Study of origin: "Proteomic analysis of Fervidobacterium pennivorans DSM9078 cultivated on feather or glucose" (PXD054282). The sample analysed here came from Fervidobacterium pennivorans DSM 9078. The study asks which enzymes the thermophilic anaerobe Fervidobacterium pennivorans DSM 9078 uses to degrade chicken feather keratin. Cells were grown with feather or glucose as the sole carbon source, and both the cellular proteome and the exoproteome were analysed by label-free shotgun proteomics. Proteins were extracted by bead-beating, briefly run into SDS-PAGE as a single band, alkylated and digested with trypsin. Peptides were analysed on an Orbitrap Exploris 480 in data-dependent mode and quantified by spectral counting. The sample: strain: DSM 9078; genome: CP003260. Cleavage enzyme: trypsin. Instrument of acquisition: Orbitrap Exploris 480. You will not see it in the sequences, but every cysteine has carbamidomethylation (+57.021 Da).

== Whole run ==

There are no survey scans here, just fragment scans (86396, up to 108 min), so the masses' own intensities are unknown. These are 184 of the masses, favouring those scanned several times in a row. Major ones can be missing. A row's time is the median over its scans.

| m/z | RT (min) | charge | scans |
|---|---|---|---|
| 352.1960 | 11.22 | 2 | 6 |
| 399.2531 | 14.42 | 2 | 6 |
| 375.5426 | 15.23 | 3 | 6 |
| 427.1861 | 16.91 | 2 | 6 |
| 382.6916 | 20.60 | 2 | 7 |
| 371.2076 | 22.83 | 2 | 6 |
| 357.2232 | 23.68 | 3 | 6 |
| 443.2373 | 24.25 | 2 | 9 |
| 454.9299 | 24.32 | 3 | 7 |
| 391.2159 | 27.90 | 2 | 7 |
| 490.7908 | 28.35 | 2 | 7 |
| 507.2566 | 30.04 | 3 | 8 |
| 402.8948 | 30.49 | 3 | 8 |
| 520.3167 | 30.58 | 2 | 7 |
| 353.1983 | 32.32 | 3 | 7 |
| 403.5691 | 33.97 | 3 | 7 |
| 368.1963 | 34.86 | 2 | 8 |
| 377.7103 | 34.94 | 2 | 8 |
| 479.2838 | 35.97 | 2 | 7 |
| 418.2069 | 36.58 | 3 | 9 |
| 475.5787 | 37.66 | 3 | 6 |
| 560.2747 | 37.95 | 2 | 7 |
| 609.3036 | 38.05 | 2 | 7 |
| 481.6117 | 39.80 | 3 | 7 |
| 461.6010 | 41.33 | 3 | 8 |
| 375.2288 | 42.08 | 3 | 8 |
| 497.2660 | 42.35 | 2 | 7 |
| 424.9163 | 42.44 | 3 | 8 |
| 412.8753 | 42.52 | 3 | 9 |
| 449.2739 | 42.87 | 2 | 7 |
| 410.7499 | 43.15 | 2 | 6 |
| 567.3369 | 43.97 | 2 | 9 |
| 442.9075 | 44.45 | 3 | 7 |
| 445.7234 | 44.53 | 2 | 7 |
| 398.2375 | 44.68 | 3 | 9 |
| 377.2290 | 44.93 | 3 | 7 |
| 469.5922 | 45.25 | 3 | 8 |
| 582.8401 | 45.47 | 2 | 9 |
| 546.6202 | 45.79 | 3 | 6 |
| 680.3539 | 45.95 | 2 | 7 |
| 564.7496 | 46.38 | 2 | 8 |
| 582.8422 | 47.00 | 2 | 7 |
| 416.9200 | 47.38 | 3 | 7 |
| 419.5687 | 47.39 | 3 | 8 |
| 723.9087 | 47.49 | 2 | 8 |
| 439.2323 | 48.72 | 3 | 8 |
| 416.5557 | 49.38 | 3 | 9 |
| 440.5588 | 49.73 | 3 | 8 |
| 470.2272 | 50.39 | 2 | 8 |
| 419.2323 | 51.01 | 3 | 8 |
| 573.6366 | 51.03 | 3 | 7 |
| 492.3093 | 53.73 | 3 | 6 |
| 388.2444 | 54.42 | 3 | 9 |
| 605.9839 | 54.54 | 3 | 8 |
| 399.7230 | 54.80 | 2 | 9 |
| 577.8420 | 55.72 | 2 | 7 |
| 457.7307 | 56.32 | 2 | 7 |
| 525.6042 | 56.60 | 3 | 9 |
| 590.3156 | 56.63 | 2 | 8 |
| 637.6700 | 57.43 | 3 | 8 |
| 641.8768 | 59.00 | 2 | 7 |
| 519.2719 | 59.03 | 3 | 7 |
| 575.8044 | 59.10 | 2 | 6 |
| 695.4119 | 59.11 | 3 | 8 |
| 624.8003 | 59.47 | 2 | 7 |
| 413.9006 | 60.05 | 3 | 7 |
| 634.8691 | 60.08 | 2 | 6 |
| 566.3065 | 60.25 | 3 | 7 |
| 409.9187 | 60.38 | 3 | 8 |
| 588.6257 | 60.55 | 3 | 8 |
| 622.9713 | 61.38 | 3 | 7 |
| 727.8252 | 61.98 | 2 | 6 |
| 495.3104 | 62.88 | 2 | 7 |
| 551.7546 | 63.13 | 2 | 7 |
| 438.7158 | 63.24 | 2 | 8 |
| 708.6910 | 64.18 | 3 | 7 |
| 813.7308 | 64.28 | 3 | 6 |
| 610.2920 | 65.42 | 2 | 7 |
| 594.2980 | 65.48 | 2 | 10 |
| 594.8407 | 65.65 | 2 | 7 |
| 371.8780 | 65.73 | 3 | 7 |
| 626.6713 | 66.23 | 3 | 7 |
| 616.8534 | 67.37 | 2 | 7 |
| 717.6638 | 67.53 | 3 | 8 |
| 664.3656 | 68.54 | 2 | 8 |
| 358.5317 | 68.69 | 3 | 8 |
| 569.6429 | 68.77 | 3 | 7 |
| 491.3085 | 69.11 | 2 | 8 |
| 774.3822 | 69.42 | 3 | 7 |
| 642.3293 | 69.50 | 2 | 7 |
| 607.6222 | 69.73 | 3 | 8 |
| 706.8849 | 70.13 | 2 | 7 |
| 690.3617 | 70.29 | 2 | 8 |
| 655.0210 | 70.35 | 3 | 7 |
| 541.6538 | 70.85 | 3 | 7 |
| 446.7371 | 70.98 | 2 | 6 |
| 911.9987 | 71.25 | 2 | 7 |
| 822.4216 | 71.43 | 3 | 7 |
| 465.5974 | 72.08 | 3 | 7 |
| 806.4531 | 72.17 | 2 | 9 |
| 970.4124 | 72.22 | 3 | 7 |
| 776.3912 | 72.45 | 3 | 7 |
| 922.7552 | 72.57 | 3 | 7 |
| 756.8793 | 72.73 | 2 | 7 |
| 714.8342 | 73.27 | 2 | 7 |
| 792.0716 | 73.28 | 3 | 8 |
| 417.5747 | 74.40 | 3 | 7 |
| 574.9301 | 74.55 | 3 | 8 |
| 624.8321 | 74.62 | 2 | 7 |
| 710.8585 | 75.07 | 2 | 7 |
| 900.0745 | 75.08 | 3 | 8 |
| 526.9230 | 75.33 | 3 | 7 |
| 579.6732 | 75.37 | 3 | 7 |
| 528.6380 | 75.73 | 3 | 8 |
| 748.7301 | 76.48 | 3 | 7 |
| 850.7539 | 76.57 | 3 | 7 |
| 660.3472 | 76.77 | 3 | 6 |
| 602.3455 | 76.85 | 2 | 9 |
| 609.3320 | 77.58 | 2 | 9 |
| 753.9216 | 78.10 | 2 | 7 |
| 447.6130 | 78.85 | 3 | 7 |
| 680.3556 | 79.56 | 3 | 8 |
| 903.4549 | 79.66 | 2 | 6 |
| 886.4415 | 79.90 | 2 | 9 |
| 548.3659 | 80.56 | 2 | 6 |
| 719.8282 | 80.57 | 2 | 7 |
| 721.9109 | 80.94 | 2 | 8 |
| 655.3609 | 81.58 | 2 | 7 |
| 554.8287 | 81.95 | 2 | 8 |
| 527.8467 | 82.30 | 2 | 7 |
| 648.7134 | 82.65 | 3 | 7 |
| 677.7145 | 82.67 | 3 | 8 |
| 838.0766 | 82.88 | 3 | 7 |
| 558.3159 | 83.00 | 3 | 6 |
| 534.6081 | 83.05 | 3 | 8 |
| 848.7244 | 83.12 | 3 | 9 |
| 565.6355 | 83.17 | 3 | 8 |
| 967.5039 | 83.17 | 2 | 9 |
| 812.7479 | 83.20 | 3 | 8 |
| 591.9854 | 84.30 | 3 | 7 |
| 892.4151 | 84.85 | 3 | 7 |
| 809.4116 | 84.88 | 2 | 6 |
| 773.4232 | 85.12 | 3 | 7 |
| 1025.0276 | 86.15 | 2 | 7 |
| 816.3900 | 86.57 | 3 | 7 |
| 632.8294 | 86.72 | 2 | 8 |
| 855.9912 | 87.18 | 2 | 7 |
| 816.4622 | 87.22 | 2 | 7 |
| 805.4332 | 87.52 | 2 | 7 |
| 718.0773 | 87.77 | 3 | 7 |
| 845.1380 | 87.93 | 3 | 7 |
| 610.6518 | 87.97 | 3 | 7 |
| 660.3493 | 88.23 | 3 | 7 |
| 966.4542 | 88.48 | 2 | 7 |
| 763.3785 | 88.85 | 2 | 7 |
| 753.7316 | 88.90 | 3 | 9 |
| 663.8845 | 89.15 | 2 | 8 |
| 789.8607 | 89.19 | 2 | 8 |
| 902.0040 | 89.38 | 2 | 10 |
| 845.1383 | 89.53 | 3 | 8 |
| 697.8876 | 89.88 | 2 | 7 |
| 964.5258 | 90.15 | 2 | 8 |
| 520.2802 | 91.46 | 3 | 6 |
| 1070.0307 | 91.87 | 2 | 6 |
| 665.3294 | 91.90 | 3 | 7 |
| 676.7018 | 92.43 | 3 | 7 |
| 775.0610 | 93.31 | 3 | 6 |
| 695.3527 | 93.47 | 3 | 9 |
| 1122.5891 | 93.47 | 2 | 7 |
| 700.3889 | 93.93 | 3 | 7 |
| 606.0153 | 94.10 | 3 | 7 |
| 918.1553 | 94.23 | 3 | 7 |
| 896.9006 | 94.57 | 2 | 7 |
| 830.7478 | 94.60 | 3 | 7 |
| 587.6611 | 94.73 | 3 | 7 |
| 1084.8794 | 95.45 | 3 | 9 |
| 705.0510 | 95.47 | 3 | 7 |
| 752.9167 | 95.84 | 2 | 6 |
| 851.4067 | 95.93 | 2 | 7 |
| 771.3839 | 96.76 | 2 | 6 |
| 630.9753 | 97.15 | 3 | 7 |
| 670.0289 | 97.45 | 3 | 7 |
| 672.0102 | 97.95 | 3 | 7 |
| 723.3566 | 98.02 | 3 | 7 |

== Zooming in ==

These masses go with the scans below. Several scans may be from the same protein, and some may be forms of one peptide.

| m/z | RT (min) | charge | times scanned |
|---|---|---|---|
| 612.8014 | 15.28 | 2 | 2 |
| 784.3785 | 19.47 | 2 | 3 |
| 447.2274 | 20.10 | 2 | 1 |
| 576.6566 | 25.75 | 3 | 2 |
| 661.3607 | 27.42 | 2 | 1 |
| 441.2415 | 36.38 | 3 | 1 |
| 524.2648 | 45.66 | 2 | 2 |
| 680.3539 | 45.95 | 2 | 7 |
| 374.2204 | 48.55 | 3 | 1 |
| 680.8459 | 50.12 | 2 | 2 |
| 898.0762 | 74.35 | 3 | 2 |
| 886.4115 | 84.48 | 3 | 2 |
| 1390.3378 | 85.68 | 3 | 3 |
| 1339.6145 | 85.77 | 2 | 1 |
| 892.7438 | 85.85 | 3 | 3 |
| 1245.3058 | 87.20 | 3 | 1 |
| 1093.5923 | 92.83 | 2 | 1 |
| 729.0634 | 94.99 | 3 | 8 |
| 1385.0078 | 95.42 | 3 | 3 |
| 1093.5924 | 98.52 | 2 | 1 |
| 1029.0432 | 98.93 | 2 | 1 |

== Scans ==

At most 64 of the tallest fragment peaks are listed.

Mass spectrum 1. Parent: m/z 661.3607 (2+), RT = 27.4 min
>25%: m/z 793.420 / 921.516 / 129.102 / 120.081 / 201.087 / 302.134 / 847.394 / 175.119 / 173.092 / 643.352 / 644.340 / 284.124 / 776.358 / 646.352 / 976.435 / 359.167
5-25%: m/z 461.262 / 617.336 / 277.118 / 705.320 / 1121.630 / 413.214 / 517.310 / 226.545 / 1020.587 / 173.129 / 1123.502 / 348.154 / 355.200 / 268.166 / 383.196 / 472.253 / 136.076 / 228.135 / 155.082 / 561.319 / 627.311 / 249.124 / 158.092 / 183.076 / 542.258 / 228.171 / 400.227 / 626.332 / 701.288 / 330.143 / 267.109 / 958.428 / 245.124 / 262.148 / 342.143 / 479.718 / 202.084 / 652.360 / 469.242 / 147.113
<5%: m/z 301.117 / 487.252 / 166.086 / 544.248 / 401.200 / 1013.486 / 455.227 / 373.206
Fragment annotation: 175.119 [y_1 +R] | 517.310 [y_4 +TQL] | 646.352 [y_5 +E] | 793.420 [y_6 +F] | 921.516 [y_7 +K] | 461.262 [y_7^2] | 1020.587 [y_8 +V] | 1121.630 [y_9 +T] | 561.319 [y_9^2] | 201.087 [b_2 +AE] | 302.134 [b_3 +T] | 401.200 [b_4 +V] | 158.092 [y_1-NH3] | 183.076 [b_2-H2O] | 284.124 [b_3-H2O] | 383.196 [b_4-H2O] | 173.092 [a_2] | 373.206 [a_4] | 652.360 [precursor-H2O^2] | 228.171 [VK internal] | 249.124 [FE-CO internal] | 277.118 [FE internal] | 120.081 [Imm-F]
Leading candidate: AETVKFETQLR, probability 99%

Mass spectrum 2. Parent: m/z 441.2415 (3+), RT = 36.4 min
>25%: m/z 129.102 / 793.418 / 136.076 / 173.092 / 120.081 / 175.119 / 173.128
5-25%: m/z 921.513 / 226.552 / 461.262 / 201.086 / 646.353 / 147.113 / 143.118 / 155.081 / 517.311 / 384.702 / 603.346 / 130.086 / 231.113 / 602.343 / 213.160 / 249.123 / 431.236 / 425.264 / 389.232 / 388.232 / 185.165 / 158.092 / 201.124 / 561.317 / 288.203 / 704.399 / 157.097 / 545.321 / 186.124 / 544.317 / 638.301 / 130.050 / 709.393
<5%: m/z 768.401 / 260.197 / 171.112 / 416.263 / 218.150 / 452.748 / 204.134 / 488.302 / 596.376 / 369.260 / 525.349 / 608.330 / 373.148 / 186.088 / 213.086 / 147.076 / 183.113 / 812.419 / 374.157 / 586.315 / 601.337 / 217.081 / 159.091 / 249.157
The same neutral mass as scan 1, in a different charge state, but 9 min later. Shared peaks include that scan's b_2, y_1, y_4, y_5, y_6, y_7, y_7^2 and y_9^2.
Fragment annotation: 175.119 [y_1 +R] | 288.203 [y_2 +L] | 416.263 [y_3 +Q] | 517.311 [y_4 +T] | 646.353 [y_5 +E] | 793.418 [y_6 +F] | 921.513 [y_7 +K] | 461.262 [y_7^2] | 561.317 [y_9^2 +TV] | 201.086 [b_2 +AE] | 158.092 [y_1-NH3] | 452.748 [y_7-NH3^2] | 173.092 [a_2] | 120.081 [Imm-F]
Leading candidate: AETVKFETQLR, probability 99%

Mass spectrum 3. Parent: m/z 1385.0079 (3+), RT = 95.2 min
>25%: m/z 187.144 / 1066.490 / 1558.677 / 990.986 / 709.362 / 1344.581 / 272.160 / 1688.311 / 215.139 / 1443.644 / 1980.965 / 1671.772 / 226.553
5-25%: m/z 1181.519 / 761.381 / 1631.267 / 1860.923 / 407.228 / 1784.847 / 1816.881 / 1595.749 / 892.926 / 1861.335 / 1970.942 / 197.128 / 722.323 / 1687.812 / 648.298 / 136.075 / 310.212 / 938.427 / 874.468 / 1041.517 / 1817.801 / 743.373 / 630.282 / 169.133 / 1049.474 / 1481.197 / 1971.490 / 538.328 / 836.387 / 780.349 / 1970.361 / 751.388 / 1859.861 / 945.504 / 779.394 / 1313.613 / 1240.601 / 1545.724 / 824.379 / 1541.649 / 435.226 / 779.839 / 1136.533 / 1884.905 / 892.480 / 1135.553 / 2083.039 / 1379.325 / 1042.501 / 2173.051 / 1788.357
Fragment annotation: 709.362 [y_5] | 824.379 [y_6 +D] | 938.427 [y_7 +N] | 1066.490 [y_8 +Q] | 1181.519 [y_9 +D] | 1344.581 [y_10 +Y] | 1443.644 [y_11 +V] | 722.323 [y_11^2] | 1558.677 [y_12 +D] | 779.839 [y_12^2] | 1671.772 [y_13 +I] | 836.387 [y_13^2] | 1784.847 [y_14 +L] | 892.926 [y_14^2] | 1980.965 [y_16 +PV] | 990.986 [y_16^2] | 1041.517 [y_17^2 +T] | 1481.197 [y_25^2] | 1595.749 [y_27^2 +TQ] | 1631.267 [y_28^2 +A] | 1687.812 [y_29^2 +L] | 215.139 [b_2 +TI] | 272.160 [b_3 +G] | 435.226 [b_4 +Y] | 779.394 [b_8] | 892.480 [b_9 +L] | 2173.051 [b_21] | 1135.553 [b_22^2 +P] | 1049.474 [y_8-NH3] | 1541.649 [y_12-NH3] | 197.128 [b_2-H2O] | 648.298 [b_7-H2O] | 761.381 [b_8-H2O] | 874.468 [b_9-H2O] | 945.504 [b_10-H2O] | 187.144 [a_2] | 407.228 [a_4] | 1379.325 [precursor-NH3^3] | 310.212 [PVL internal] | 136.075 [Imm-Y] | 1688.311 [y_29^2 iso1]
Leading candidate: TIGYSGSILATQSAKEFEGMTPVLIDVYDQNDNRYEK, probability 99%

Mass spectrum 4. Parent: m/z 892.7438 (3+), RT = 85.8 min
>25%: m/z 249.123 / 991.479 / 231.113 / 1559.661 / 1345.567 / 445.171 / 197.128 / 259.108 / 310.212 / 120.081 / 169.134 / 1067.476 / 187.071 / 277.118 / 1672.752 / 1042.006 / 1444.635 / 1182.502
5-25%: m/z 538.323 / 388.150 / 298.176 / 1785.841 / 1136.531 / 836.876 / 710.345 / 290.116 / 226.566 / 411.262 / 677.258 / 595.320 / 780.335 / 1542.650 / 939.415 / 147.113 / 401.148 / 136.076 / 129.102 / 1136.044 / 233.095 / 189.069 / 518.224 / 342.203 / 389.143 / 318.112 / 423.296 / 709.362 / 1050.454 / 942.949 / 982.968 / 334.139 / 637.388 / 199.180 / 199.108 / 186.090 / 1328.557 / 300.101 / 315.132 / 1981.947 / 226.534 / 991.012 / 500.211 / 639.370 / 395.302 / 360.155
Fragment annotation: 147.113 [y_1 +K] | 595.320 [y_4 +RYE] | 710.345 [y_5 +N[Deamidated]] | 939.415 [y_7 +ND] | 1067.476 [y_8 +Q] | 1182.502 [y_9 +D] | 1345.567 [y_10 +Y] | 1444.635 [y_11 +V] | 1559.661 [y_12 +D] | 780.335 [y_12^2] | 1672.752 [y_13 +I] | 836.876 [y_13^2] | 1785.841 [y_14 +L] | 942.949 [y_15^2 +V] | 1981.947 [y_16 +P] | 991.479 [y_16^2] | 1042.006 [y_17^2 +T] | 1136.044 [y_19^2 +GM] | 277.118 [b_2 +EF] | 129.102 [y_1-H2O] | 1050.454 [y_8-NH3] | 982.968 [y_16-NH3^2] | 259.108 [b_2-H2O] | 388.150 [b_3-H2O] | 445.171 [b_4-H2O] | 677.258 [b_6-H2O] | 249.123 [a_2] | 169.134 [PV-CO internal] | 187.071 [EG internal] | 189.069 [GM internal] | 197.128 [PV internal] | 199.108 [TP internal] | 233.095 [MT internal] | 290.116 [GMT internal] | 298.176 [TPV internal] | 300.101 [EGM-H2O internal] | 310.212 [PVL internal] | 318.112 [EGM internal] | 334.139 [FEG internal] | 342.203 [LID internal] | 411.262 [TPVL internal] | 423.296 [PVLI internal] | 538.323 [PVLID internal] | 637.388 [PVLIDV internal] | 120.081 [Imm-F] | 136.076 [Imm-Y]
Leading candidate: EFEGMTPVLIDVYDQNDN[Deamidated]RYEK, probability 90% or EFEGMTPVLIDVYDQN[Deamidated]DNRYEK, probability 5%
The peaks do not settle the modification site.

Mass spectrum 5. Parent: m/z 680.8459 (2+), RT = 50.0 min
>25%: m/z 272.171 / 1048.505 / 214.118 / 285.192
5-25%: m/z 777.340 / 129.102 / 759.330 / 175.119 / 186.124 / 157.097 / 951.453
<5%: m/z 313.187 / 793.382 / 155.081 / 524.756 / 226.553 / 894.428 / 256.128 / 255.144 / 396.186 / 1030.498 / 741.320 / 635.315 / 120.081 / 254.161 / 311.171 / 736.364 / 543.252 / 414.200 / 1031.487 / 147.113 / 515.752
Fragment annotation: 175.119 [y_1 +R] | 272.171 [y_2 +P] | 635.315 [y_5 +FTN[Deamidated]] | 736.364 [y_6 +T] | 793.382 [y_7 +G] | 894.428 [y_8 +T] | 951.453 [y_9 +G] | 1048.505 [y_10 +P] | 524.756 [y_10^2] | 157.097 [b_2 +VG] | 214.118 [b_3 +G] | 313.187 [b_4 +V] | 254.161 [y_2-H2O] | 255.144 [y_2-NH3] | 1030.498 [y_10-H2O] | 1031.487 [y_10-NH3] | 515.752 [y_10-H2O^2] | 129.102 [a_2] | 186.124 [a_3] | 285.192 [a_4] | 155.081 [PG internal] | 256.128 [PGT internal] | 311.171 [GGVP internal] | 414.200 [PGTGT internal] | 120.081 [Imm-F]
Leading candidate: VGGVPGTGTFTN[Deamidated]PR, probability 99%

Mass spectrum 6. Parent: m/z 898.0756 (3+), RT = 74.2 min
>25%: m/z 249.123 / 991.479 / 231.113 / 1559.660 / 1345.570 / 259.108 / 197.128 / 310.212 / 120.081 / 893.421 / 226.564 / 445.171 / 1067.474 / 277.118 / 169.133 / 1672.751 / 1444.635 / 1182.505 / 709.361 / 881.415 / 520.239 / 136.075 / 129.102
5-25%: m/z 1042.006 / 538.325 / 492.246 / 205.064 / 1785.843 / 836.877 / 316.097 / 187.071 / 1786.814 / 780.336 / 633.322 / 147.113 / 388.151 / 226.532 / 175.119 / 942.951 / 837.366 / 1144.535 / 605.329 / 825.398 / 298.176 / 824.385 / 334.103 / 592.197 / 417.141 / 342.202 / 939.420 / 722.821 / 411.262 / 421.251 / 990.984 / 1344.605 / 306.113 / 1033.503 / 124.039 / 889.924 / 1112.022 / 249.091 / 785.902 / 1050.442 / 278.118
Against scan 4, the neutral mass is about 16.00 Da heavier. The peaks in common include scan 4's y_12, y_12^2, y_13, y_13^2, y_14, y_15^2, y_16^2 and y_17^2.
Fragment annotation: 147.113 [y_1 +K] | 709.361 [y_5] | 824.385 [y_6 +D] | 939.420 [y_7 +N[Deamidated]] | 1067.474 [y_8 +Q] | 1182.505 [y_9 +D] | 1345.570 [y_10 +Y] | 1444.635 [y_11 +V] | 722.821 [y_11^2] | 1559.660 [y_12 +D] | 780.336 [y_12^2] | 1672.751 [y_13 +I] | 836.877 [y_13^2] | 1785.843 [y_14 +L] | 893.421 [y_14^2] | 942.951 [y_15^2 +V] | 991.479 [y_16^2 +P] | 1042.006 [y_17^2 +T] | 277.118 [b_2 +EF] | 129.102 [y_1-H2O] | 1050.442 [y_8-NH3] | 1033.503 [y_17-NH3^2] | 259.108 [b_2-H2O] | 388.151 [b_3-H2O] | 445.171 [b_4-H2O] | 249.123 [a_2] | 169.133 [PV-CO internal] | 187.071 [EG internal] | 197.128 [PV internal] | 205.064 [GM[Oxidation] internal] | 249.091 [M[Oxidation]T internal] | 298.176 [TPV internal] | 306.113 [GM[Oxidation]T internal] | 310.212 [PVL internal] | 342.202 [LID internal] | 411.262 [TPVL internal] | 538.325 [PVLID internal] | 120.081 [Imm-F] | 136.075 [Imm-Y]
Leading candidate: EFEGM[Oxidation]TPVLIDVYDQN[Deamidated]DNRYEK, probability 95%

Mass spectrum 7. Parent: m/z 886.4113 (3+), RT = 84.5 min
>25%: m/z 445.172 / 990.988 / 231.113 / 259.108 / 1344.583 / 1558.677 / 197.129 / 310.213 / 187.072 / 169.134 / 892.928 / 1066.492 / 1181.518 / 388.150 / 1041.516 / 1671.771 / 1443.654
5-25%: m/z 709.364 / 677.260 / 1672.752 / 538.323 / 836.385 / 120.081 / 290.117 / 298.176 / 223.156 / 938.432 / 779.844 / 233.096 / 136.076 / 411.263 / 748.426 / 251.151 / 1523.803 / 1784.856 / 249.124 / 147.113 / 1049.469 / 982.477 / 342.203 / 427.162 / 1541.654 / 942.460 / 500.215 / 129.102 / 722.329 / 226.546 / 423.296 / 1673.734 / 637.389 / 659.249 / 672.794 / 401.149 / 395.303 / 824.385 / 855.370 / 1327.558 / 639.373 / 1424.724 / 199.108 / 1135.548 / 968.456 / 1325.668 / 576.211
Fragment annotation: 147.113 [y_1 +K] | 709.364 [y_5] | 824.385 [y_6 +D] | 938.432 [y_7 +N] | 1066.492 [y_8 +Q] | 1181.518 [y_9 +D] | 1344.583 [y_10 +Y] | 672.794 [y_10^2] | 1443.654 [y_11 +V] | 722.329 [y_11^2] | 1558.677 [y_12 +D] | 779.844 [y_12^2] | 1671.771 [y_13 +I] | 836.385 [y_13^2] | 1784.856 [y_14 +L] | 892.928 [y_14^2] | 942.460 [y_15^2 +V] | 990.988 [y_16^2 +P] | 1041.516 [y_17^2 +T] | 1135.548 [y_19^2 +GM] | 388.150 [b_3 +EFE[Dehydrated]] | 445.172 [b_4 +G] | 576.211 [b_5 +M] | 677.260 [b_6 +T] | 129.102 [y_1-H2O] | 1049.469 [y_8-NH3] | 1327.558 [y_10-NH3] | 1541.654 [y_12-NH3] | 982.477 [y_16-NH3^2] | 259.108 [b_2-H2O] | 427.162 [b_4-H2O] | 659.249 [b_6-H2O] | 855.370 [b_8-H2O] | 968.456 [b_9-H2O] | 249.124 [a_2] | 169.134 [PV-CO internal] | 197.129 [PV internal] | 199.108 [TP internal] | 233.096 [MT internal] | 290.117 [GMT internal] | 298.176 [TPV internal] | 310.213 [PVL internal] | 342.203 [LID internal] | 401.149 [E[Dehydrated]GMT internal] | 411.263 [TPVL internal] | 423.296 [PVLI internal] | 538.323 [PVLID internal] | 637.389 [PVLIDV internal] | 120.081 [Imm-F] | 136.076 [Imm-Y]
Leading candidate: EFE[Dehydrated]GMTPVLIDVYDQNDNRYEK, probability 45% or E[Dehydrated]FEGMTPVLIDVYDQNDNRYEK, probability 40%
The peaks do not settle the modification site.

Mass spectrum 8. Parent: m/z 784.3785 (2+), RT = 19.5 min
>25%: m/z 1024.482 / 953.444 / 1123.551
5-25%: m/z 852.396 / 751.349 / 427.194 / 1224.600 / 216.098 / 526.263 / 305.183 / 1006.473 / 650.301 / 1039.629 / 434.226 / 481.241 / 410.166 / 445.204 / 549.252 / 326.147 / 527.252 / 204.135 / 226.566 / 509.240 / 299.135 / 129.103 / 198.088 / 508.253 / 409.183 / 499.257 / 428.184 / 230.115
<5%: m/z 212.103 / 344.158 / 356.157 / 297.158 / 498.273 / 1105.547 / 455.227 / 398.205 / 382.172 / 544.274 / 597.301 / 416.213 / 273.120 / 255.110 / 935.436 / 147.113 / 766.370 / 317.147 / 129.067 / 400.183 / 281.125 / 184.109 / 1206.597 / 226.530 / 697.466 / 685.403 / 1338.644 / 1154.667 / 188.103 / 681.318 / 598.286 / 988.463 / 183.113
Fragment annotation: 147.113 [y_1 +K] | 204.135 [y_2 +G] | 305.183 [y_3 +T] | 434.226 [y_4 +E] | 549.252 [y_5 +D] | 650.301 [y_6 +T] | 751.349 [y_7 +T] | 852.396 [y_8 +T] | 953.444 [y_9 +T] | 1024.482 [y_10 +A] | 1123.551 [y_11 +V] | 1224.600 [y_12 +T] | 1338.644 [y_13 +N] | 129.067 [b_2 +AG] | 230.115 [b_3 +T] | 344.158 [b_4 +N] | 445.204 [b_5 +T] | 544.274 [b_6 +V] | 129.103 [y_1-H2O] | 416.213 [y_4-H2O] | 935.436 [y_9-H2O] | 1006.473 [y_10-H2O] | 1105.547 [y_11-H2O] | 1206.597 [y_12-H2O] | 212.103 [b_3-H2O] | 326.147 [b_4-H2O] | 427.194 [b_5-H2O] | 428.184 [b_5-NH3] | 526.263 [b_6-H2O] | 527.252 [b_6-NH3] | 597.301 [b_7-H2O] | 598.286 [b_7-NH3] | 188.103 [TN-CO internal] | 198.088 [TN-H2O internal] | 216.098 [TN internal] | 255.110 [GTN-H2O internal] | 273.120 [GTN internal] | 299.135 [TNT-H2O internal] | 317.147 [TNT internal]
Leading candidate: AGTNTVATTTTDETGK, probability 99%

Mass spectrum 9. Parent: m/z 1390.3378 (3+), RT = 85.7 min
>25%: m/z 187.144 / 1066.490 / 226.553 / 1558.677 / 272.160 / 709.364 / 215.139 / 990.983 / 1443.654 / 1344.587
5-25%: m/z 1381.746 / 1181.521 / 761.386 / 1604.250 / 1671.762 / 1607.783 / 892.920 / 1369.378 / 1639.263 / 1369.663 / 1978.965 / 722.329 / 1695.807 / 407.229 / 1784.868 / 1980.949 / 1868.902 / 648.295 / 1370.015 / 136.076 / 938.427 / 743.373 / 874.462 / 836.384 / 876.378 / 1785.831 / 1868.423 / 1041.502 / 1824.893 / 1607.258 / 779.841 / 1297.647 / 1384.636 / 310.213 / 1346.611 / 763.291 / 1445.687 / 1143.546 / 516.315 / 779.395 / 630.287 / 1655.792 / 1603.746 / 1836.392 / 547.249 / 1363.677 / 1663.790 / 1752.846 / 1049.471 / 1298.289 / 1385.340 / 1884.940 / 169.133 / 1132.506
Relative to scan 3, this peptide measures about 15.99 Da heavier. Recurring here: scan 3's y_12^2, y_13, y_13^2, y_14, y_14^2, y_16, y_16^2 and y_17^2. Moved by the same mass, divided by the ion's charge: that scan's b_22^2 to 1143.546, y_27^2 to 1603.746, y_28^2 to 1639.263, y_29^2 to 1695.807.
Fragment annotation: 709.364 [y_5] | 938.427 [y_7 +ND] | 1066.490 [y_8 +Q] | 1181.521 [y_9 +D] | 1344.587 [y_10 +Y] | 1443.654 [y_11 +V] | 722.329 [y_11^2] | 1558.677 [y_12 +D] | 779.841 [y_12^2] | 1671.762 [y_13 +I] | 836.384 [y_13^2] | 1784.868 [y_14 +L] | 892.920 [y_14^2] | 1980.949 [y_16 +PV] | 990.983 [y_16^2] | 1041.502 [y_17^2 +T] | 1445.687 [y_24^2] | 1603.746 [y_27^2 +TQS] | 1639.263 [y_28^2 +A] | 1695.807 [y_29^2 +L] | 215.139 [b_2 +TI] | 272.160 [b_3 +G] | 779.395 [b_8] | 1143.546 [b_22^2] | 1363.677 [b_26^2] | 1049.471 [y_8-NH3] | 648.295 [b_7-H2O] | 761.386 [b_8-H2O] | 874.462 [b_9-H2O] | 1297.647 [b_25-NH3^2] | 1607.258 [b_30-H2O^2] | 1607.783 [b_30-NH3^2] | 187.144 [a_2] | 310.213 [PVL internal] | 136.076 [Imm-Y] | 1604.250 [y_27^2 iso1]
Leading candidate: TIGYSGSILATQSAKEFEGM[Oxidation]TPVLIDVYDQNDNRYEK, probability 99%

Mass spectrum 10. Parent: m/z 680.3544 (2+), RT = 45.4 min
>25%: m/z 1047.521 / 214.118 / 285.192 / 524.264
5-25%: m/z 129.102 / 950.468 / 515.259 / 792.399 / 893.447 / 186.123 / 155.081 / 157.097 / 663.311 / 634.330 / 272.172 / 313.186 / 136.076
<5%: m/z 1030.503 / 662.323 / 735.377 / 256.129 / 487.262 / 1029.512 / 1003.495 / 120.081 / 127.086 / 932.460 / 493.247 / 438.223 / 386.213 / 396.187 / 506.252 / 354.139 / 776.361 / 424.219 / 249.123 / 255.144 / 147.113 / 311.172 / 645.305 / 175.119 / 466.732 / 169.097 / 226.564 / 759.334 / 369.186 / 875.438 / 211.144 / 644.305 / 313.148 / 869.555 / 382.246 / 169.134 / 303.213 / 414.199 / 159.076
Relative to scan 5, this peptide measures about 0.98 Da lighter. The peaks in common include that scan's b_2, b_3, b_4, y_1 and y_2. Shifted by that mass: scan 5's y_5 to 634.330, y_6 to 735.377, y_7 to 792.399, y_8 to 893.447, y_9 to 950.468.
Fragment annotation: 175.119 [y_1 +R] | 272.172 [y_2 +P] | 386.213 [y_3 +N] | 487.262 [y_4 +T] | 634.330 [y_5 +F] | 735.377 [y_6 +T] | 792.399 [y_7 +G] | 893.447 [y_8 +T] | 950.468 [y_9 +G] | 1047.521 [y_10 +P] | 524.264 [y_10^2] | 157.097 [b_2 +VG] | 214.118 [b_3 +G] | 313.186 [b_4 +V] | 255.144 [y_2-NH3] | 369.186 [y_3-NH3] | 875.438 [y_8-H2O] | 438.223 [y_8-H2O^2] | 932.460 [y_9-H2O] | 466.732 [y_9-H2O^2] | 1029.512 [y_10-H2O] | 1030.503 [y_10-NH3] | 515.259 [y_10-H2O^2] | 129.102 [a_2] | 186.123 [a_3] | 285.192 [a_4] | 127.086 [PG-CO internal] | 155.081 [PG internal] | 159.076 [GT internal] | 249.123 [TF internal] | 256.129 [PGT internal] | 311.172 [GGVP internal] | 313.148 [TNP internal] | 414.199 [PGTGT internal] | 120.081 [Imm-F]
Leading candidate: VGGVPGTGTFTNPR, probability 99%

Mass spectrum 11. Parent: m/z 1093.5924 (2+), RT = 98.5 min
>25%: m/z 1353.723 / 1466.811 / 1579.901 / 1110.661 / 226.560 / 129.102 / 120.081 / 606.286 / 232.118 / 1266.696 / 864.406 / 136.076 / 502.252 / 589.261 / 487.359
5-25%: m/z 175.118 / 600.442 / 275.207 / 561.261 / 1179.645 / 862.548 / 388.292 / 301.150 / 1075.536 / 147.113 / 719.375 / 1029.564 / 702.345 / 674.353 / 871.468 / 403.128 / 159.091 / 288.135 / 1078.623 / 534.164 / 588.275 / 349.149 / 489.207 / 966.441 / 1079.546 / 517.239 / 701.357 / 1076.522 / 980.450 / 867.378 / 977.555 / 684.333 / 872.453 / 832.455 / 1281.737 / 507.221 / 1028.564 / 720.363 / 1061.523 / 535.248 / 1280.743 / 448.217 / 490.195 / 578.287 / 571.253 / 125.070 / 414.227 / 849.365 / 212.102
Fragment annotation: 147.113 [y_1 +K] | 275.207 [y_2 +K] | 388.292 [y_3 +I] | 487.359 [y_4 +V] | 600.442 [y_5 +I] | 862.548 [y_7 +FD] | 977.555 [y_8 +D] | 1078.623 [y_9 +T] | 1266.696 [y_11 +ST] | 1353.723 [y_12 +S] | 1466.811 [y_13 +L] | 1579.901 [y_14 +L] | 507.221 [b_5] | 606.286 [b_6 +V] | 719.375 [b_7 +L] | 832.455 [b_8 +L] | 129.102 [y_1-H2O] | 288.135 [b_3-H2O] | 489.207 [b_5-H2O] | 490.195 [b_5-NH3] | 588.275 [b_6-H2O] | 589.261 [b_6-NH3] | 701.357 [b_7-H2O] | 702.345 [b_7-NH3] | 301.150 [SNV internal] | 349.149 [FSN internal] | 448.217 [FSNV internal] | 120.081 [Imm-F]
Leading candidate: ASFSNVLLSSTTDFDIVIKK selected as M+1, probability 99%

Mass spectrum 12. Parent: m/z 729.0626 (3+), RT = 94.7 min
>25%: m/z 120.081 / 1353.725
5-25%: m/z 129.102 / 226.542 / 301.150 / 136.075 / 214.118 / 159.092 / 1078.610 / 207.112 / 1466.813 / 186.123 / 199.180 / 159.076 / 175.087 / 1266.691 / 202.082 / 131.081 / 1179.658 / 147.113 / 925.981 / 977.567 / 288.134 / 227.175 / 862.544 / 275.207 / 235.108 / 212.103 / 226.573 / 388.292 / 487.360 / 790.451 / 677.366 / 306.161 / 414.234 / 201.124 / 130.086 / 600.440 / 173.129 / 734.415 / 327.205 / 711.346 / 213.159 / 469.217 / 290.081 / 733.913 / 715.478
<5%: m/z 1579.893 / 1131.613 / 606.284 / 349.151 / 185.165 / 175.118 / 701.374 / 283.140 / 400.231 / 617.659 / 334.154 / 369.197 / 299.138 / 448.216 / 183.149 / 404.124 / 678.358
Fragment annotation: 147.113 [y_1 +K] | 275.207 [y_2 +K] | 388.292 [y_3 +I] | 487.360 [y_4 +V] | 600.440 [y_5 +I] | 715.478 [y_6 +D] | 862.544 [y_7 +F] | 977.567 [y_8 +D] | 1078.610 [y_9 +T] | 1179.658 [y_10 +T] | 1266.691 [y_11 +S] | 1353.725 [y_12 +S] | 677.366 [y_12^2] | 1466.813 [y_13 +L] | 733.913 [y_13^2] | 1579.893 [y_14 +L] | 790.451 [y_14^2] | 159.076 [b_2 +AS] | 606.284 [b_6] | 129.102 [y_1-H2O] | 130.086 [y_1-NH3] | 288.134 [b_3-H2O] | 131.081 [a_2] | 173.129 [LS-CO internal] | 185.165 [VL-CO internal] | 186.123 [NV-CO internal] | 199.180 [LL-CO internal] | 201.124 [LS internal] | 202.082 [SN internal] | 207.112 [SF-CO internal] | 213.159 [VL internal] | 214.118 [NV internal] | 227.175 [LL internal] | 235.108 [SF internal] | 283.140 [SNV-H2O internal] | 301.150 [SNV internal] | 327.205 [NVL internal] | 349.151 [FSN internal] | 414.234 [SNVL internal] | 448.216 [FSNV internal] | 120.081 [Imm-F] | 734.415 [y_13^2 iso1]
Leading candidate: ASFSNVLLSSTTDFDIVIKK, probability 99%

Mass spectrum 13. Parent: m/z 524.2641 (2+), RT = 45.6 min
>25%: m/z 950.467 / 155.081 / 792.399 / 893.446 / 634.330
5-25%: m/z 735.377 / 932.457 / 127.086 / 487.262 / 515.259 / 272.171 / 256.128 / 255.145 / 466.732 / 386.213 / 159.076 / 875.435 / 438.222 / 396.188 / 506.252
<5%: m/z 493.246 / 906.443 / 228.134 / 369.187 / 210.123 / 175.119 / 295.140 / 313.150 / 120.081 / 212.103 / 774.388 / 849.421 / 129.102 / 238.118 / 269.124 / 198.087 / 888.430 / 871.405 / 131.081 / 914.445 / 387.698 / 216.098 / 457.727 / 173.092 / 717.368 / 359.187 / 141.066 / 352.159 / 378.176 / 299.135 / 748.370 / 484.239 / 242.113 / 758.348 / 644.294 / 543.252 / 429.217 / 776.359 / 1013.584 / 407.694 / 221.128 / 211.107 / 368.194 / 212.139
Relative to scan 10, this peptide measures about 312.18 Da lighter. The peaks in common include scan 10's y_2, y_3, y_4, y_5, y_6, y_7, y_8 and y_9.
Fragment annotation: 175.119 [y_1 +R] | 272.171 [y_2 +P] | 386.213 [y_3 +N] | 487.262 [y_4 +T] | 634.330 [y_5 +F] | 735.377 [y_6 +T] | 368.194 [y_6^2] | 792.399 [y_7 +G] | 893.446 [y_8 +T] | 950.467 [y_9 +G] | 155.081 [b_2 +PG] | 256.128 [b_3 +T] | 313.150 [b_4 +G] | 776.359 [b_8] | 255.145 [y_2-NH3] | 369.187 [y_3-NH3] | 717.368 [y_6-H2O] | 359.187 [y_6-H2O^2] | 774.388 [y_7-H2O] | 387.698 [y_7-H2O^2] | 875.435 [y_8-H2O] | 438.222 [y_8-H2O^2] | 932.457 [y_9-H2O] | 466.732 [y_9-H2O^2] | 238.118 [b_3-H2O] | 295.140 [b_4-H2O] | 396.188 [b_5-H2O] | 543.252 [b_6-H2O] | 758.348 [b_8-H2O] | 127.086 [a_2] | 228.134 [a_3] | 515.259 [precursor-H2O^2] | 131.081 [GT-CO internal] | 141.066 [GT-H2O internal] | 159.076 [GT internal] | 198.087 [TN-H2O internal] | 212.103 [NP internal] | 216.098 [TN internal] | 120.081 [Imm-F]
Leading candidate: PGTGTFTNPR, probability 99%

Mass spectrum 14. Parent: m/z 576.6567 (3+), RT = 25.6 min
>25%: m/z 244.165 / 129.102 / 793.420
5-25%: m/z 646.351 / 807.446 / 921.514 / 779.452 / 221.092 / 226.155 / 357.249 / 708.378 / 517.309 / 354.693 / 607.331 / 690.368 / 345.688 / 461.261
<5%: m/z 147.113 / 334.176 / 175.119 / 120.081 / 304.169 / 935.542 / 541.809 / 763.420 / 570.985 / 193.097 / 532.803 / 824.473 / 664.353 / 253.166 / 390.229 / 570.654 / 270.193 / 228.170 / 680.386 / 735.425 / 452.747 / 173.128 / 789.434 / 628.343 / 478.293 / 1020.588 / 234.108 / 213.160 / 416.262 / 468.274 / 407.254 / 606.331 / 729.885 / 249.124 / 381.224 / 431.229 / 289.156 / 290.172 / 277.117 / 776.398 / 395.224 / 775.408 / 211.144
Relative to scan 1, this peptide measures about 406.24 Da heavier. The peaks in common include scan 1's y_1, y_4, y_5, y_6, y_7, y_7^2 and y_8. Shifted by that mass: scan 1's b_2 to 607.331 (b_5 here), b_3 to 708.378 (b_6 here), b_4 to 807.446 (b_7 here).
Fragment annotation: 175.119 [y_1 +R] | 416.262 [y_3 +QL] | 517.309 [y_4 +T] | 646.351 [y_5 +E] | 793.420 [y_6 +F] | 921.514 [y_7 +K] | 461.261 [y_7^2] | 1020.588 [y_8 +V] | 729.885 [y_12^2] | 270.193 [b_2 +LR] | 407.254 [b_3 +H] | 478.293 [b_4 +A] | 607.331 [b_5 +E] | 304.169 [b_5^2] | 708.378 [b_6 +T] | 354.693 [b_6^2] | 807.446 [b_7 +V] | 935.542 [b_8 +K] | 468.274 [b_8^2] | 541.809 [b_9^2 +F] | 606.331 [b_10^2 +E] | 628.343 [y_5-H2O] | 775.408 [y_6-H2O] | 776.398 [y_6-NH3] | 452.747 [y_7-NH3^2] | 253.166 [b_2-NH3] | 390.229 [b_3-NH3] | 690.368 [b_6-H2O] | 345.688 [b_6-H2O^2] | 789.434 [b_7-H2O] | 395.224 [b_7-H2O^2] | 532.803 [b_9-H2O^2] | 680.386 [a_6] | 779.452 [a_7] | 570.654 [precursor-H2O^3] | 570.985 [precursor-NH3^3] | 228.170 [VK internal] | 249.124 [FE-CO internal] | 277.117 [FE internal] | 120.081 [Imm-F]
Leading candidate: LRHAETVKFETQLR, probability 99%

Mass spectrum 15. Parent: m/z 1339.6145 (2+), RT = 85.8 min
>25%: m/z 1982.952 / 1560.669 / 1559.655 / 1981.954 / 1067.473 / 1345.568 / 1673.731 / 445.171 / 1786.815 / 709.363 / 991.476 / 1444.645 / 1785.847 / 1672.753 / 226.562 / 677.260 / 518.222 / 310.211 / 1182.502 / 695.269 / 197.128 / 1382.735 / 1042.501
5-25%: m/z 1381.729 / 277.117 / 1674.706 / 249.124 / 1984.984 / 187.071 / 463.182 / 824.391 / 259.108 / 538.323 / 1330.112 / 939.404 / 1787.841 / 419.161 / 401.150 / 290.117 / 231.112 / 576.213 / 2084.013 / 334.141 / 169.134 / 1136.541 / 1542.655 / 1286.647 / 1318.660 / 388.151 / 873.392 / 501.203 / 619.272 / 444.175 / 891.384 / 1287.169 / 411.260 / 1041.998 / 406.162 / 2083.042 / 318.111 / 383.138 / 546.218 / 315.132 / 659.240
Fragment annotation: 709.363 [y_5] | 824.391 [y_6 +D] | 939.404 [y_7 +N[Deamidated]] | 1067.473 [y_8 +Q] | 1182.502 [y_9 +D] | 1345.568 [y_10 +Y] | 1444.645 [y_11 +V] | 1559.655 [y_12 +D] | 1672.753 [y_13 +I] | 1785.847 [y_14 +L] | 1981.954 [y_16 +PV] | 991.476 [y_16^2] | 1041.998 [y_17^2 +T] | 277.117 [b_2 +EF] | 406.162 [b_3 +E] | 463.182 [b_4 +G] | 695.269 [b_6 +MT] | 891.384 [b_8 +PV] | 1542.655 [y_12-NH3] | 259.108 [b_2-H2O] | 388.151 [b_3-H2O] | 445.171 [b_4-H2O] | 576.213 [b_5-H2O] | 677.260 [b_6-H2O] | 873.392 [b_8-H2O] | 249.124 [a_2] | 1330.112 [precursor-NH3^2] | 169.134 [PV-CO internal] | 187.071 [EG internal] | 197.128 [PV internal] | 290.117 [GMT internal] | 310.211 [PVL internal] | 318.111 [EGM internal] | 334.141 [FEG internal] | 411.260 [TPVL internal] | 419.161 [EGMT internal] | 501.203 [N[Deamidated]DNR internal] | 538.323 [PVLID internal] | 1042.501 [y_17^2 iso1] | 1560.669 [y_12 iso1] | 1982.952 [y_16 iso1]
Leading candidate: EFEGMTPVLIDVYDQN[Deamidated]DNRYEK selected as M+2, probability 85%

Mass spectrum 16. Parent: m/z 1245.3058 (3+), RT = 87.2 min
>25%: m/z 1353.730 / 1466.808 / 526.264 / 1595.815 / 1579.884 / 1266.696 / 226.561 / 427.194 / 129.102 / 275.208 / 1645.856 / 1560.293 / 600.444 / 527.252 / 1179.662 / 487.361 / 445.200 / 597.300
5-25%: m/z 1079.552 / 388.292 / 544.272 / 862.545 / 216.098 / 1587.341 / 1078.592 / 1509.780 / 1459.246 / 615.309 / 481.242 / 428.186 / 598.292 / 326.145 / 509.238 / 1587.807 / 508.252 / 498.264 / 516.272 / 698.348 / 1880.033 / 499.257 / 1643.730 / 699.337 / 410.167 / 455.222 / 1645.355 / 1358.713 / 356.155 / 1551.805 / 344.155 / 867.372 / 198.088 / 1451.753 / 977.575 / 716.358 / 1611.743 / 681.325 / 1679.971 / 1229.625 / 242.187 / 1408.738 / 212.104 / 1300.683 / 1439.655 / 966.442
Compared with scan 12, the neutral mass is about 1548.73 Da heavier. Recurring here: scan 12's y_5, y_7, y_8, y_10, y_11, y_12, y_13 and y_14.
Fragment annotation: 275.208 [y_2 +KK] | 388.292 [y_3 +I] | 487.361 [y_4 +V] | 600.444 [y_5 +I] | 862.545 [y_7 +FD] | 977.575 [y_8 +D] | 1179.662 [y_10 +TT] | 1266.696 [y_11 +S] | 1353.730 [y_12 +S] | 1466.808 [y_13 +L] | 1579.884 [y_14 +L] | 1880.033 [y_17 +SNV] | 1300.683 [y_24^2] | 1408.738 [y_26^2 +TD] | 1459.246 [y_27^2 +T] | 1509.780 [y_28^2 +T] | 1560.293 [y_29^2 +T] | 1595.815 [y_30^2 +A] | 1645.355 [y_31^2 +V] | 344.155 [b_4] | 445.200 [b_5 +T] | 544.272 [b_6 +V] | 615.309 [b_7 +A] | 716.358 [b_8 +T] | 129.102 [y_1-H2O] | 1551.805 [y_29-NH3^2] | 212.104 [b_3-H2O] | 326.145 [b_4-H2O] | 427.194 [b_5-H2O] | 526.264 [b_6-H2O] | 527.252 [b_6-NH3] | 597.300 [b_7-H2O] | 698.348 [b_8-H2O] | 699.337 [b_8-NH3] | 198.088 [TN-H2O internal] | 216.098 [TN internal] | 242.187 [IK internal] | 1645.856 [y_31^2 iso1]
Leading candidate: AGTNTVATTTTDETGKASFSNVLLSSTTDFDIVIKK, probability 99%

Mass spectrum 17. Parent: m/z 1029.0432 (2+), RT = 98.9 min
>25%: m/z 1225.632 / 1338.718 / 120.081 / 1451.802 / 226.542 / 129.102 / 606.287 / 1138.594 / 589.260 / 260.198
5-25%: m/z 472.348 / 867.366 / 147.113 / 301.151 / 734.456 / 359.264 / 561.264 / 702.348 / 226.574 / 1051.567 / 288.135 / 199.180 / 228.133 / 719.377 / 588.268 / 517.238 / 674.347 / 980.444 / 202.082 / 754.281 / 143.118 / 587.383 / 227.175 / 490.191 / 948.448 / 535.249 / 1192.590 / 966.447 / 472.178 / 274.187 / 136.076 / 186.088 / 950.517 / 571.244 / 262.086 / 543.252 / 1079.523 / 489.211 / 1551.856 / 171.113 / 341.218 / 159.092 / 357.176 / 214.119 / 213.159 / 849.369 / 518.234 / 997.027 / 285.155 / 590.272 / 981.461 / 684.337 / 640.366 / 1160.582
Compared with scan 12, the neutral mass is about 128.09 Da lighter. The peaks in common include that scan's b_6 and y_1. Moved by the same mass: that scan's y_3 to 260.198 (y_2 here), y_4 to 359.264 (y_3 here), y_5 to 472.348 (y_4 here), y_6 to 587.383 (y_5 here), y_7 to 734.456 (y_6 here).
Fragment annotation: 147.113 [y_1 +K] | 260.198 [y_2 +I] | 359.264 [y_3 +V] | 472.348 [y_4 +I] | 587.383 [y_5 +D] | 734.456 [y_6 +F] | 950.517 [y_8 +TD] | 1051.567 [y_9 +T] | 1138.594 [y_10 +S] | 1225.632 [y_11 +S] | 1338.718 [y_12 +L] | 1451.802 [y_13 +L] | 606.287 [b_6] | 719.377 [b_7 +L] | 129.102 [y_1-H2O] | 288.135 [b_3-H2O] | 489.211 [b_5-H2O] | 490.191 [b_5-NH3] | 588.268 [b_6-H2O] | 589.260 [b_6-NH3] | 702.348 [b_7-NH3] | 199.180 [LL-CO internal] | 202.082 [SN internal] | 213.159 [VL internal] | 214.119 [NV internal] | 227.175 [LL internal] | 301.151 [SNV internal] | 120.081 [Imm-F]
Leading candidate: ASFSNVLLSSTTDFDIVIK, probability 99%

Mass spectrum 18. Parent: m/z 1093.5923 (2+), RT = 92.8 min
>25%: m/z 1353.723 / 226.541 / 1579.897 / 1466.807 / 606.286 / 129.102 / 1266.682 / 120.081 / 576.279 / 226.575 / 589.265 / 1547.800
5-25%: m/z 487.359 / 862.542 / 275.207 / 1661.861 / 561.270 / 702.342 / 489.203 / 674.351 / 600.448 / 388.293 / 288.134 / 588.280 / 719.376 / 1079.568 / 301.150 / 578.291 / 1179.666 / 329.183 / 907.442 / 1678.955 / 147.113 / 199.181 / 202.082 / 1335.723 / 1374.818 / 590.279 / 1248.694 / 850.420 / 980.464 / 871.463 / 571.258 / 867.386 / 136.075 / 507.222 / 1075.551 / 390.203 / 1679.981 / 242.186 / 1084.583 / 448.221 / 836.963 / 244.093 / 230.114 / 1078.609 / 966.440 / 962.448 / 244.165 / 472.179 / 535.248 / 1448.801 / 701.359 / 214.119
Fragment annotation: 147.113 [y_1 +K] | 275.207 [y_2 +K] | 388.293 [y_3 +I] | 487.359 [y_4 +V] | 600.448 [y_5 +I] | 862.542 [y_7 +FD] | 1078.609 [y_9 +TD] | 1179.666 [y_10 +T] | 1266.682 [y_11 +S] | 1353.723 [y_12 +S] | 1466.807 [y_13 +L] | 1579.897 [y_14 +L] | 1678.955 [y_15 +V] | 507.222 [b_5] | 606.286 [b_6 +V] | 719.376 [b_7 +L] | 129.102 [y_1-H2O] | 1248.694 [y_11-H2O] | 1335.723 [y_12-H2O] | 1448.801 [y_13-H2O] | 288.134 [b_3-H2O] | 489.203 [b_5-H2O] | 588.280 [b_6-H2O] | 589.265 [b_6-NH3] | 701.359 [b_7-H2O] | 702.342 [b_7-NH3] | 578.291 [a_6] | 1084.583 [precursor-NH3^2] | 202.082 [SN internal] | 214.119 [NV internal] | 242.186 [IK internal] | 301.150 [SNV internal] | 448.221 [FSNV internal] | 120.081 [Imm-F]
Leading candidate: ASFSNVLLSSTTDFDIVIKK selected as M+1, probability 99%

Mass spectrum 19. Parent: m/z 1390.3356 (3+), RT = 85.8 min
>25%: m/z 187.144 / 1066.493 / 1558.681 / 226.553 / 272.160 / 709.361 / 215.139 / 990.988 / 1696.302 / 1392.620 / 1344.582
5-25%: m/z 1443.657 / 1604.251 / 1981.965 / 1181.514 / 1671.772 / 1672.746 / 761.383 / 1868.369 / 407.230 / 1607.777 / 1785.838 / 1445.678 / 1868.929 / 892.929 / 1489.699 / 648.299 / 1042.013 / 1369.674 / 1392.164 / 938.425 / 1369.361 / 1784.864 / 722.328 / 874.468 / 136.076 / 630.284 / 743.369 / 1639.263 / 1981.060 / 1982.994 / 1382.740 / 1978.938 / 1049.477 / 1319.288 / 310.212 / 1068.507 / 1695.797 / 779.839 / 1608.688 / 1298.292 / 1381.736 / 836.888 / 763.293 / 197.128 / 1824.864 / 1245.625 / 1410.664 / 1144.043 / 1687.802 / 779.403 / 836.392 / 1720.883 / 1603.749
Same precursor as scan 9 and at about the same time. Recurring here: that scan's y_13^2, y_14, y_14^2, y_16^2, y_24^2, y_27^2, y_28^2 and y_29^2.
Fragment annotation: 709.361 [y_5] | 938.425 [y_7 +ND] | 1066.493 [y_8 +Q] | 1181.514 [y_9 +D] | 1344.582 [y_10 +Y] | 1443.657 [y_11 +V] | 722.328 [y_11^2] | 1558.681 [y_12 +D] | 779.839 [y_12^2] | 1671.772 [y_13 +I] | 836.392 [y_13^2] | 1784.864 [y_14 +L] | 892.929 [y_14^2] | 990.988 [y_16^2 +PV] | 1445.678 [y_24^2] | 1603.749 [y_27^2 +TQS] | 1639.263 [y_28^2 +A] | 1695.797 [y_29^2 +L] | 215.139 [b_2 +TI] | 272.160 [b_3 +G] | 779.403 [b_8] | 1049.477 [y_8-NH3] | 197.128 [b_2-H2O] | 648.299 [b_7-H2O] | 761.383 [b_8-H2O] | 874.468 [b_9-H2O] | 1607.777 [b_30-NH3^2] | 187.144 [a_2] | 310.212 [PVL internal] | 136.076 [Imm-Y] | 836.888 [y_13^2 iso1] | 1604.251 [y_27^2 iso1] | 1696.302 [y_29^2 iso1]
Leading candidate: TIGYSGSILATQSAKEFEGM[Oxidation]TPVLIDVYDQNDNRYEK, probability 90%

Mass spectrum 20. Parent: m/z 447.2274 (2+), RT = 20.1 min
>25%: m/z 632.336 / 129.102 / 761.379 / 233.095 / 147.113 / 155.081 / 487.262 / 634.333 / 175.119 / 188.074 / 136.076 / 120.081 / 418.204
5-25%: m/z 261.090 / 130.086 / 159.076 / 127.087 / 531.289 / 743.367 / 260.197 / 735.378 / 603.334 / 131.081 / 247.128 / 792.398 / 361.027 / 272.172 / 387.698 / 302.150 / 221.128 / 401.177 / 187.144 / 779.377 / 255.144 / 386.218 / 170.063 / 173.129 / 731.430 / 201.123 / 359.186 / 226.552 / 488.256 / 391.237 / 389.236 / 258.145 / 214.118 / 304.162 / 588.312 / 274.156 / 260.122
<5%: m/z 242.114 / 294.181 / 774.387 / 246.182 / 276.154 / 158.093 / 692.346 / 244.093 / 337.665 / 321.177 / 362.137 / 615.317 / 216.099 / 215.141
Against scan 13, this peptide measures about 154.07 Da lighter. Shared peaks include that scan's y_1, y_2, y_3, y_4, y_5, y_6 and y_7. Moved by the same mass: scan 13's b_4 to 159.076 (b_2 here).
Fragment annotation: 175.119 [y_1 +R] | 272.172 [y_2 +P] | 386.218 [y_3 +N] | 487.262 [y_4 +T] | 634.333 [y_5 +F] | 735.378 [y_6 +T] | 792.398 [y_7 +G] | 159.076 [b_2 +TG] | 260.122 [b_3 +T] | 158.093 [y_1-NH3] | 255.144 [y_2-NH3] | 359.186 [y_6-H2O^2] | 774.387 [y_7-H2O] | 387.698 [y_7-H2O^2] | 242.114 [b_3-H2O] | 131.081 [a_2] | 120.081 [Imm-F]
Leading candidate: TGTFTNPR, probability 99%

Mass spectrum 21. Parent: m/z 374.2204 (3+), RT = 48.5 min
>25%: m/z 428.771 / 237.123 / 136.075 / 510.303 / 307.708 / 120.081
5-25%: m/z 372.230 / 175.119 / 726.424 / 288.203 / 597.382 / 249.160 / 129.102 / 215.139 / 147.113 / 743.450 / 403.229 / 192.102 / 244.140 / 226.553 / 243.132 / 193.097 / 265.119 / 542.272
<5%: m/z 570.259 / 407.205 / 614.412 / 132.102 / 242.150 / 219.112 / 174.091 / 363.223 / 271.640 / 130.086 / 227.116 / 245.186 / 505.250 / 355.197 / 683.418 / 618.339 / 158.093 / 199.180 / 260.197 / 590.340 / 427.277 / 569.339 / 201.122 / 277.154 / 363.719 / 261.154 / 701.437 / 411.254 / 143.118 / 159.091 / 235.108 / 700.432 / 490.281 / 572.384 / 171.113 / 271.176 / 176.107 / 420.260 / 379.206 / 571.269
Fragment annotation: 175.119 [y_1 +R] | 288.203 [y_2 +L] | 614.412 [y_5 +GLR] | 307.708 [y_5^2] | 743.450 [y_6 +E] | 372.230 [y_6^2] | 428.771 [y_7^2 +I] | 510.303 [y_8^2 +Y] | 265.119 [b_2 +TY] | 158.093 [y_1-NH3] | 271.176 [y_2-NH3] | 427.277 [y_3-NH3] | 597.382 [y_5-NH3] | 726.424 [y_6-NH3] | 363.223 [y_6-H2O^2] | 363.719 [y_6-NH3^2] | 420.260 [y_7-NH3^2] | 237.123 [a_2] | 143.118 [GL-CO internal] | 171.113 [GL internal] | 215.139 [IE-CO internal] | 243.132 [IE internal] | 249.160 [YI-CO internal] | 277.154 [YI internal] | 136.075 [Imm-Y]
Leading candidate: TYIEGLRLR, probability 99%

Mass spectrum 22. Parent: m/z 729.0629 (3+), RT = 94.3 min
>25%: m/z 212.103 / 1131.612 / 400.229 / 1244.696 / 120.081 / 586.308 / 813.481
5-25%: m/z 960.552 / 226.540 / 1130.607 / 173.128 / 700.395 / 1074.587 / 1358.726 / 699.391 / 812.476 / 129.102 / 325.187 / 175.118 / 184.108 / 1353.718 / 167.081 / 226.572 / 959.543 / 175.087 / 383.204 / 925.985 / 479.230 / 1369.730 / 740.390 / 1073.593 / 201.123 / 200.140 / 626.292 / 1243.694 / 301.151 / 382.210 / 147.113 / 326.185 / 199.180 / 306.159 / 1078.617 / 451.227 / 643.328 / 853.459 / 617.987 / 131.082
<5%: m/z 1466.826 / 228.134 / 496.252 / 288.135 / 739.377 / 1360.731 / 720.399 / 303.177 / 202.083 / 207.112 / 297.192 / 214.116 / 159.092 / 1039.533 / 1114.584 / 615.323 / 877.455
Same precursor as scan 12 and at about the same time. The peaks in common include that scan's y_1, y_9, y_12 and y_13.
Fragment annotation: 147.113 [y_1 +K] | 1078.617 [y_9] | 1353.718 [y_12 +SST] | 1466.826 [y_13 +L] | 129.102 [y_1-H2O] | 959.543 [y_8-H2O] | 960.552 [y_8-NH3] | 288.135 [b_3-H2O] | 131.082 [a_2] | 120.081 [Imm-F]
Leading candidate: ASFSNVLLSSTTDFDIVIKK, probability 60%

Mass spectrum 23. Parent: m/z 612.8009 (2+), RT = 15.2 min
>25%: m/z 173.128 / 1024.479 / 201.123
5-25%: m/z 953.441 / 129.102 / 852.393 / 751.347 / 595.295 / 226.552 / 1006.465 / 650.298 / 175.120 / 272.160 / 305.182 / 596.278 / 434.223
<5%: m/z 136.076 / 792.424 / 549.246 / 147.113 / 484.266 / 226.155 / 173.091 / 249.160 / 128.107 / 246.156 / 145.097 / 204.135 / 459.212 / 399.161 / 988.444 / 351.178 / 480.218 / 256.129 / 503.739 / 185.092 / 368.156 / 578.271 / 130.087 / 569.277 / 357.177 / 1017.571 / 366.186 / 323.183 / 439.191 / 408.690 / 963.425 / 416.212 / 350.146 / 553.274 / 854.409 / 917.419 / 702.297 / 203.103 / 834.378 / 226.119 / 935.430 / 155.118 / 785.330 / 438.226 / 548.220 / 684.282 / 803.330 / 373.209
Relative to scan 8, the neutral mass is about 343.16 Da lighter. The peaks in common include that scan's y_3, y_4, y_5, y_6, y_7, y_8, y_9 and y_10. Shifted by that mass: scan 8's b_6 to 201.123 (b_2 here).
Fragment annotation: 147.113 [y_1 +K] | 204.135 [y_2 +G] | 305.182 [y_3 +T] | 434.223 [y_4 +E] | 549.246 [y_5 +D] | 650.298 [y_6 +T] | 751.347 [y_7 +T] | 852.393 [y_8 +T] | 953.441 [y_9 +T] | 1024.479 [y_10 +A] | 201.123 [b_2 +TV] | 272.160 [b_3 +A] | 373.209 [b_4 +T] | 129.102 [y_1-H2O] | 130.087 [y_1-NH3] | 416.212 [y_4-H2O] | 834.378 [y_8-H2O] | 935.430 [y_9-H2O] | 1006.465 [y_10-H2O] | 503.739 [y_10-H2O^2] | 553.274 [y_11-H2O^2] | 173.128 [a_2] | 145.097 [AT-CO internal] | 173.091 [AT internal] | 185.092 [TT-H2O internal] | 203.103 [TT internal]
Leading candidate: TVATTTTDETGK, probability 99%

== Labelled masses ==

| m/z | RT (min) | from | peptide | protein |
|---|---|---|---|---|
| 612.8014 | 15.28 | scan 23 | TVATTTTDETGK | Uncharacterized protein (H9UD27) |
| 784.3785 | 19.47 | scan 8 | AGTNTVATTTTDETGK | Uncharacterized protein (H9UD27) |
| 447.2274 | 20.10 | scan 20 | TGTFTNPR | Uncharacterized protein (H9UD27) |
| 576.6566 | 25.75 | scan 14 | LRHAETVKFETQLR | Uncharacterized protein (H9UD27) |
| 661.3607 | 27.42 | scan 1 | AETVKFETQLR | Uncharacterized protein (H9UD27) |
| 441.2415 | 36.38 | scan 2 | AETVKFETQLR | Uncharacterized protein (H9UD27) |
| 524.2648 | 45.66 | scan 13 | PGTGTFTNPR | Uncharacterized protein (H9UD27) |
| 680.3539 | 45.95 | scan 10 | VGGVPGTGTFTNPR | Uncharacterized protein (H9UD27) |
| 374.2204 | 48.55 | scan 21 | TYIEGLRLR | Uncharacterized protein (H9UD27) |
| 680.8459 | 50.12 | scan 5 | VGGVPGTGTFTN[Deamidated]PR | Uncharacterized protein (H9UD27) |
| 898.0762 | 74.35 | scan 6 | EFEGM[Oxidation]TPVLIDVYDQN[Deamidated]DNRYEK | Uncharacterized protein (H9UD27) |
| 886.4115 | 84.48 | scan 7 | EFE[Dehydrated]GMTPVLIDVYDQNDNRYEK (site uncertain) | Uncharacterized protein (H9UD27) |
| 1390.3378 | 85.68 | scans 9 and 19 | TIGYSGSILATQSAKEFEGM[Oxidation]TPVLIDVYDQNDNRYEK | Uncharacterized protein (H9UD27) |
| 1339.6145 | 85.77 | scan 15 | EFEGMTPVLIDVYDQN[Deamidated]DNRYEK selected as M+2 | Uncharacterized protein (H9UD27) |
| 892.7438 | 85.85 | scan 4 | EFEGMTPVLIDVYDQNDN[Deamidated]RYEK (site uncertain) | Uncharacterized protein (H9UD27) |
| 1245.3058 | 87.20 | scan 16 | AGTNTVATTTTDETGKASFSNVLLSSTTDFDIVIKK | Uncharacterized protein (H9UD27) |
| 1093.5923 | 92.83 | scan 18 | ASFSNVLLSSTTDFDIVIKK selected as M+1 | Uncharacterized protein (H9UD27) |
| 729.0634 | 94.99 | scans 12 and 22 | ASFSNVLLSSTTDFDIVIKK | Uncharacterized protein (H9UD27) |
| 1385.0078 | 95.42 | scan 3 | TIGYSGSILATQSAKEFEGMTPVLIDVYDQNDNRYEK | Uncharacterized protein (H9UD27) |
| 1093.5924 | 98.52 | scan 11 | ASFSNVLLSSTTDFDIVIKK selected as M+1 | Uncharacterized protein (H9UD27) |
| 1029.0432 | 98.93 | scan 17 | ASFSNVLLSSTTDFDIVIK | Uncharacterized protein (H9UD27) |

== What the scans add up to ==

- Scans 1, 2, 3, 4, 5, 6, 7, 8, 9, 10, 11, 12, 13, 14, 15, 16, 17, 18, 19, 20, 21 and 23: 13 peptides of Uncharacterized protein (Ferpe_1343, H9UD27). These scans cover residues 331-366, 372-392 and 450-500 of its 804 residues. Scan 22 may belong here too.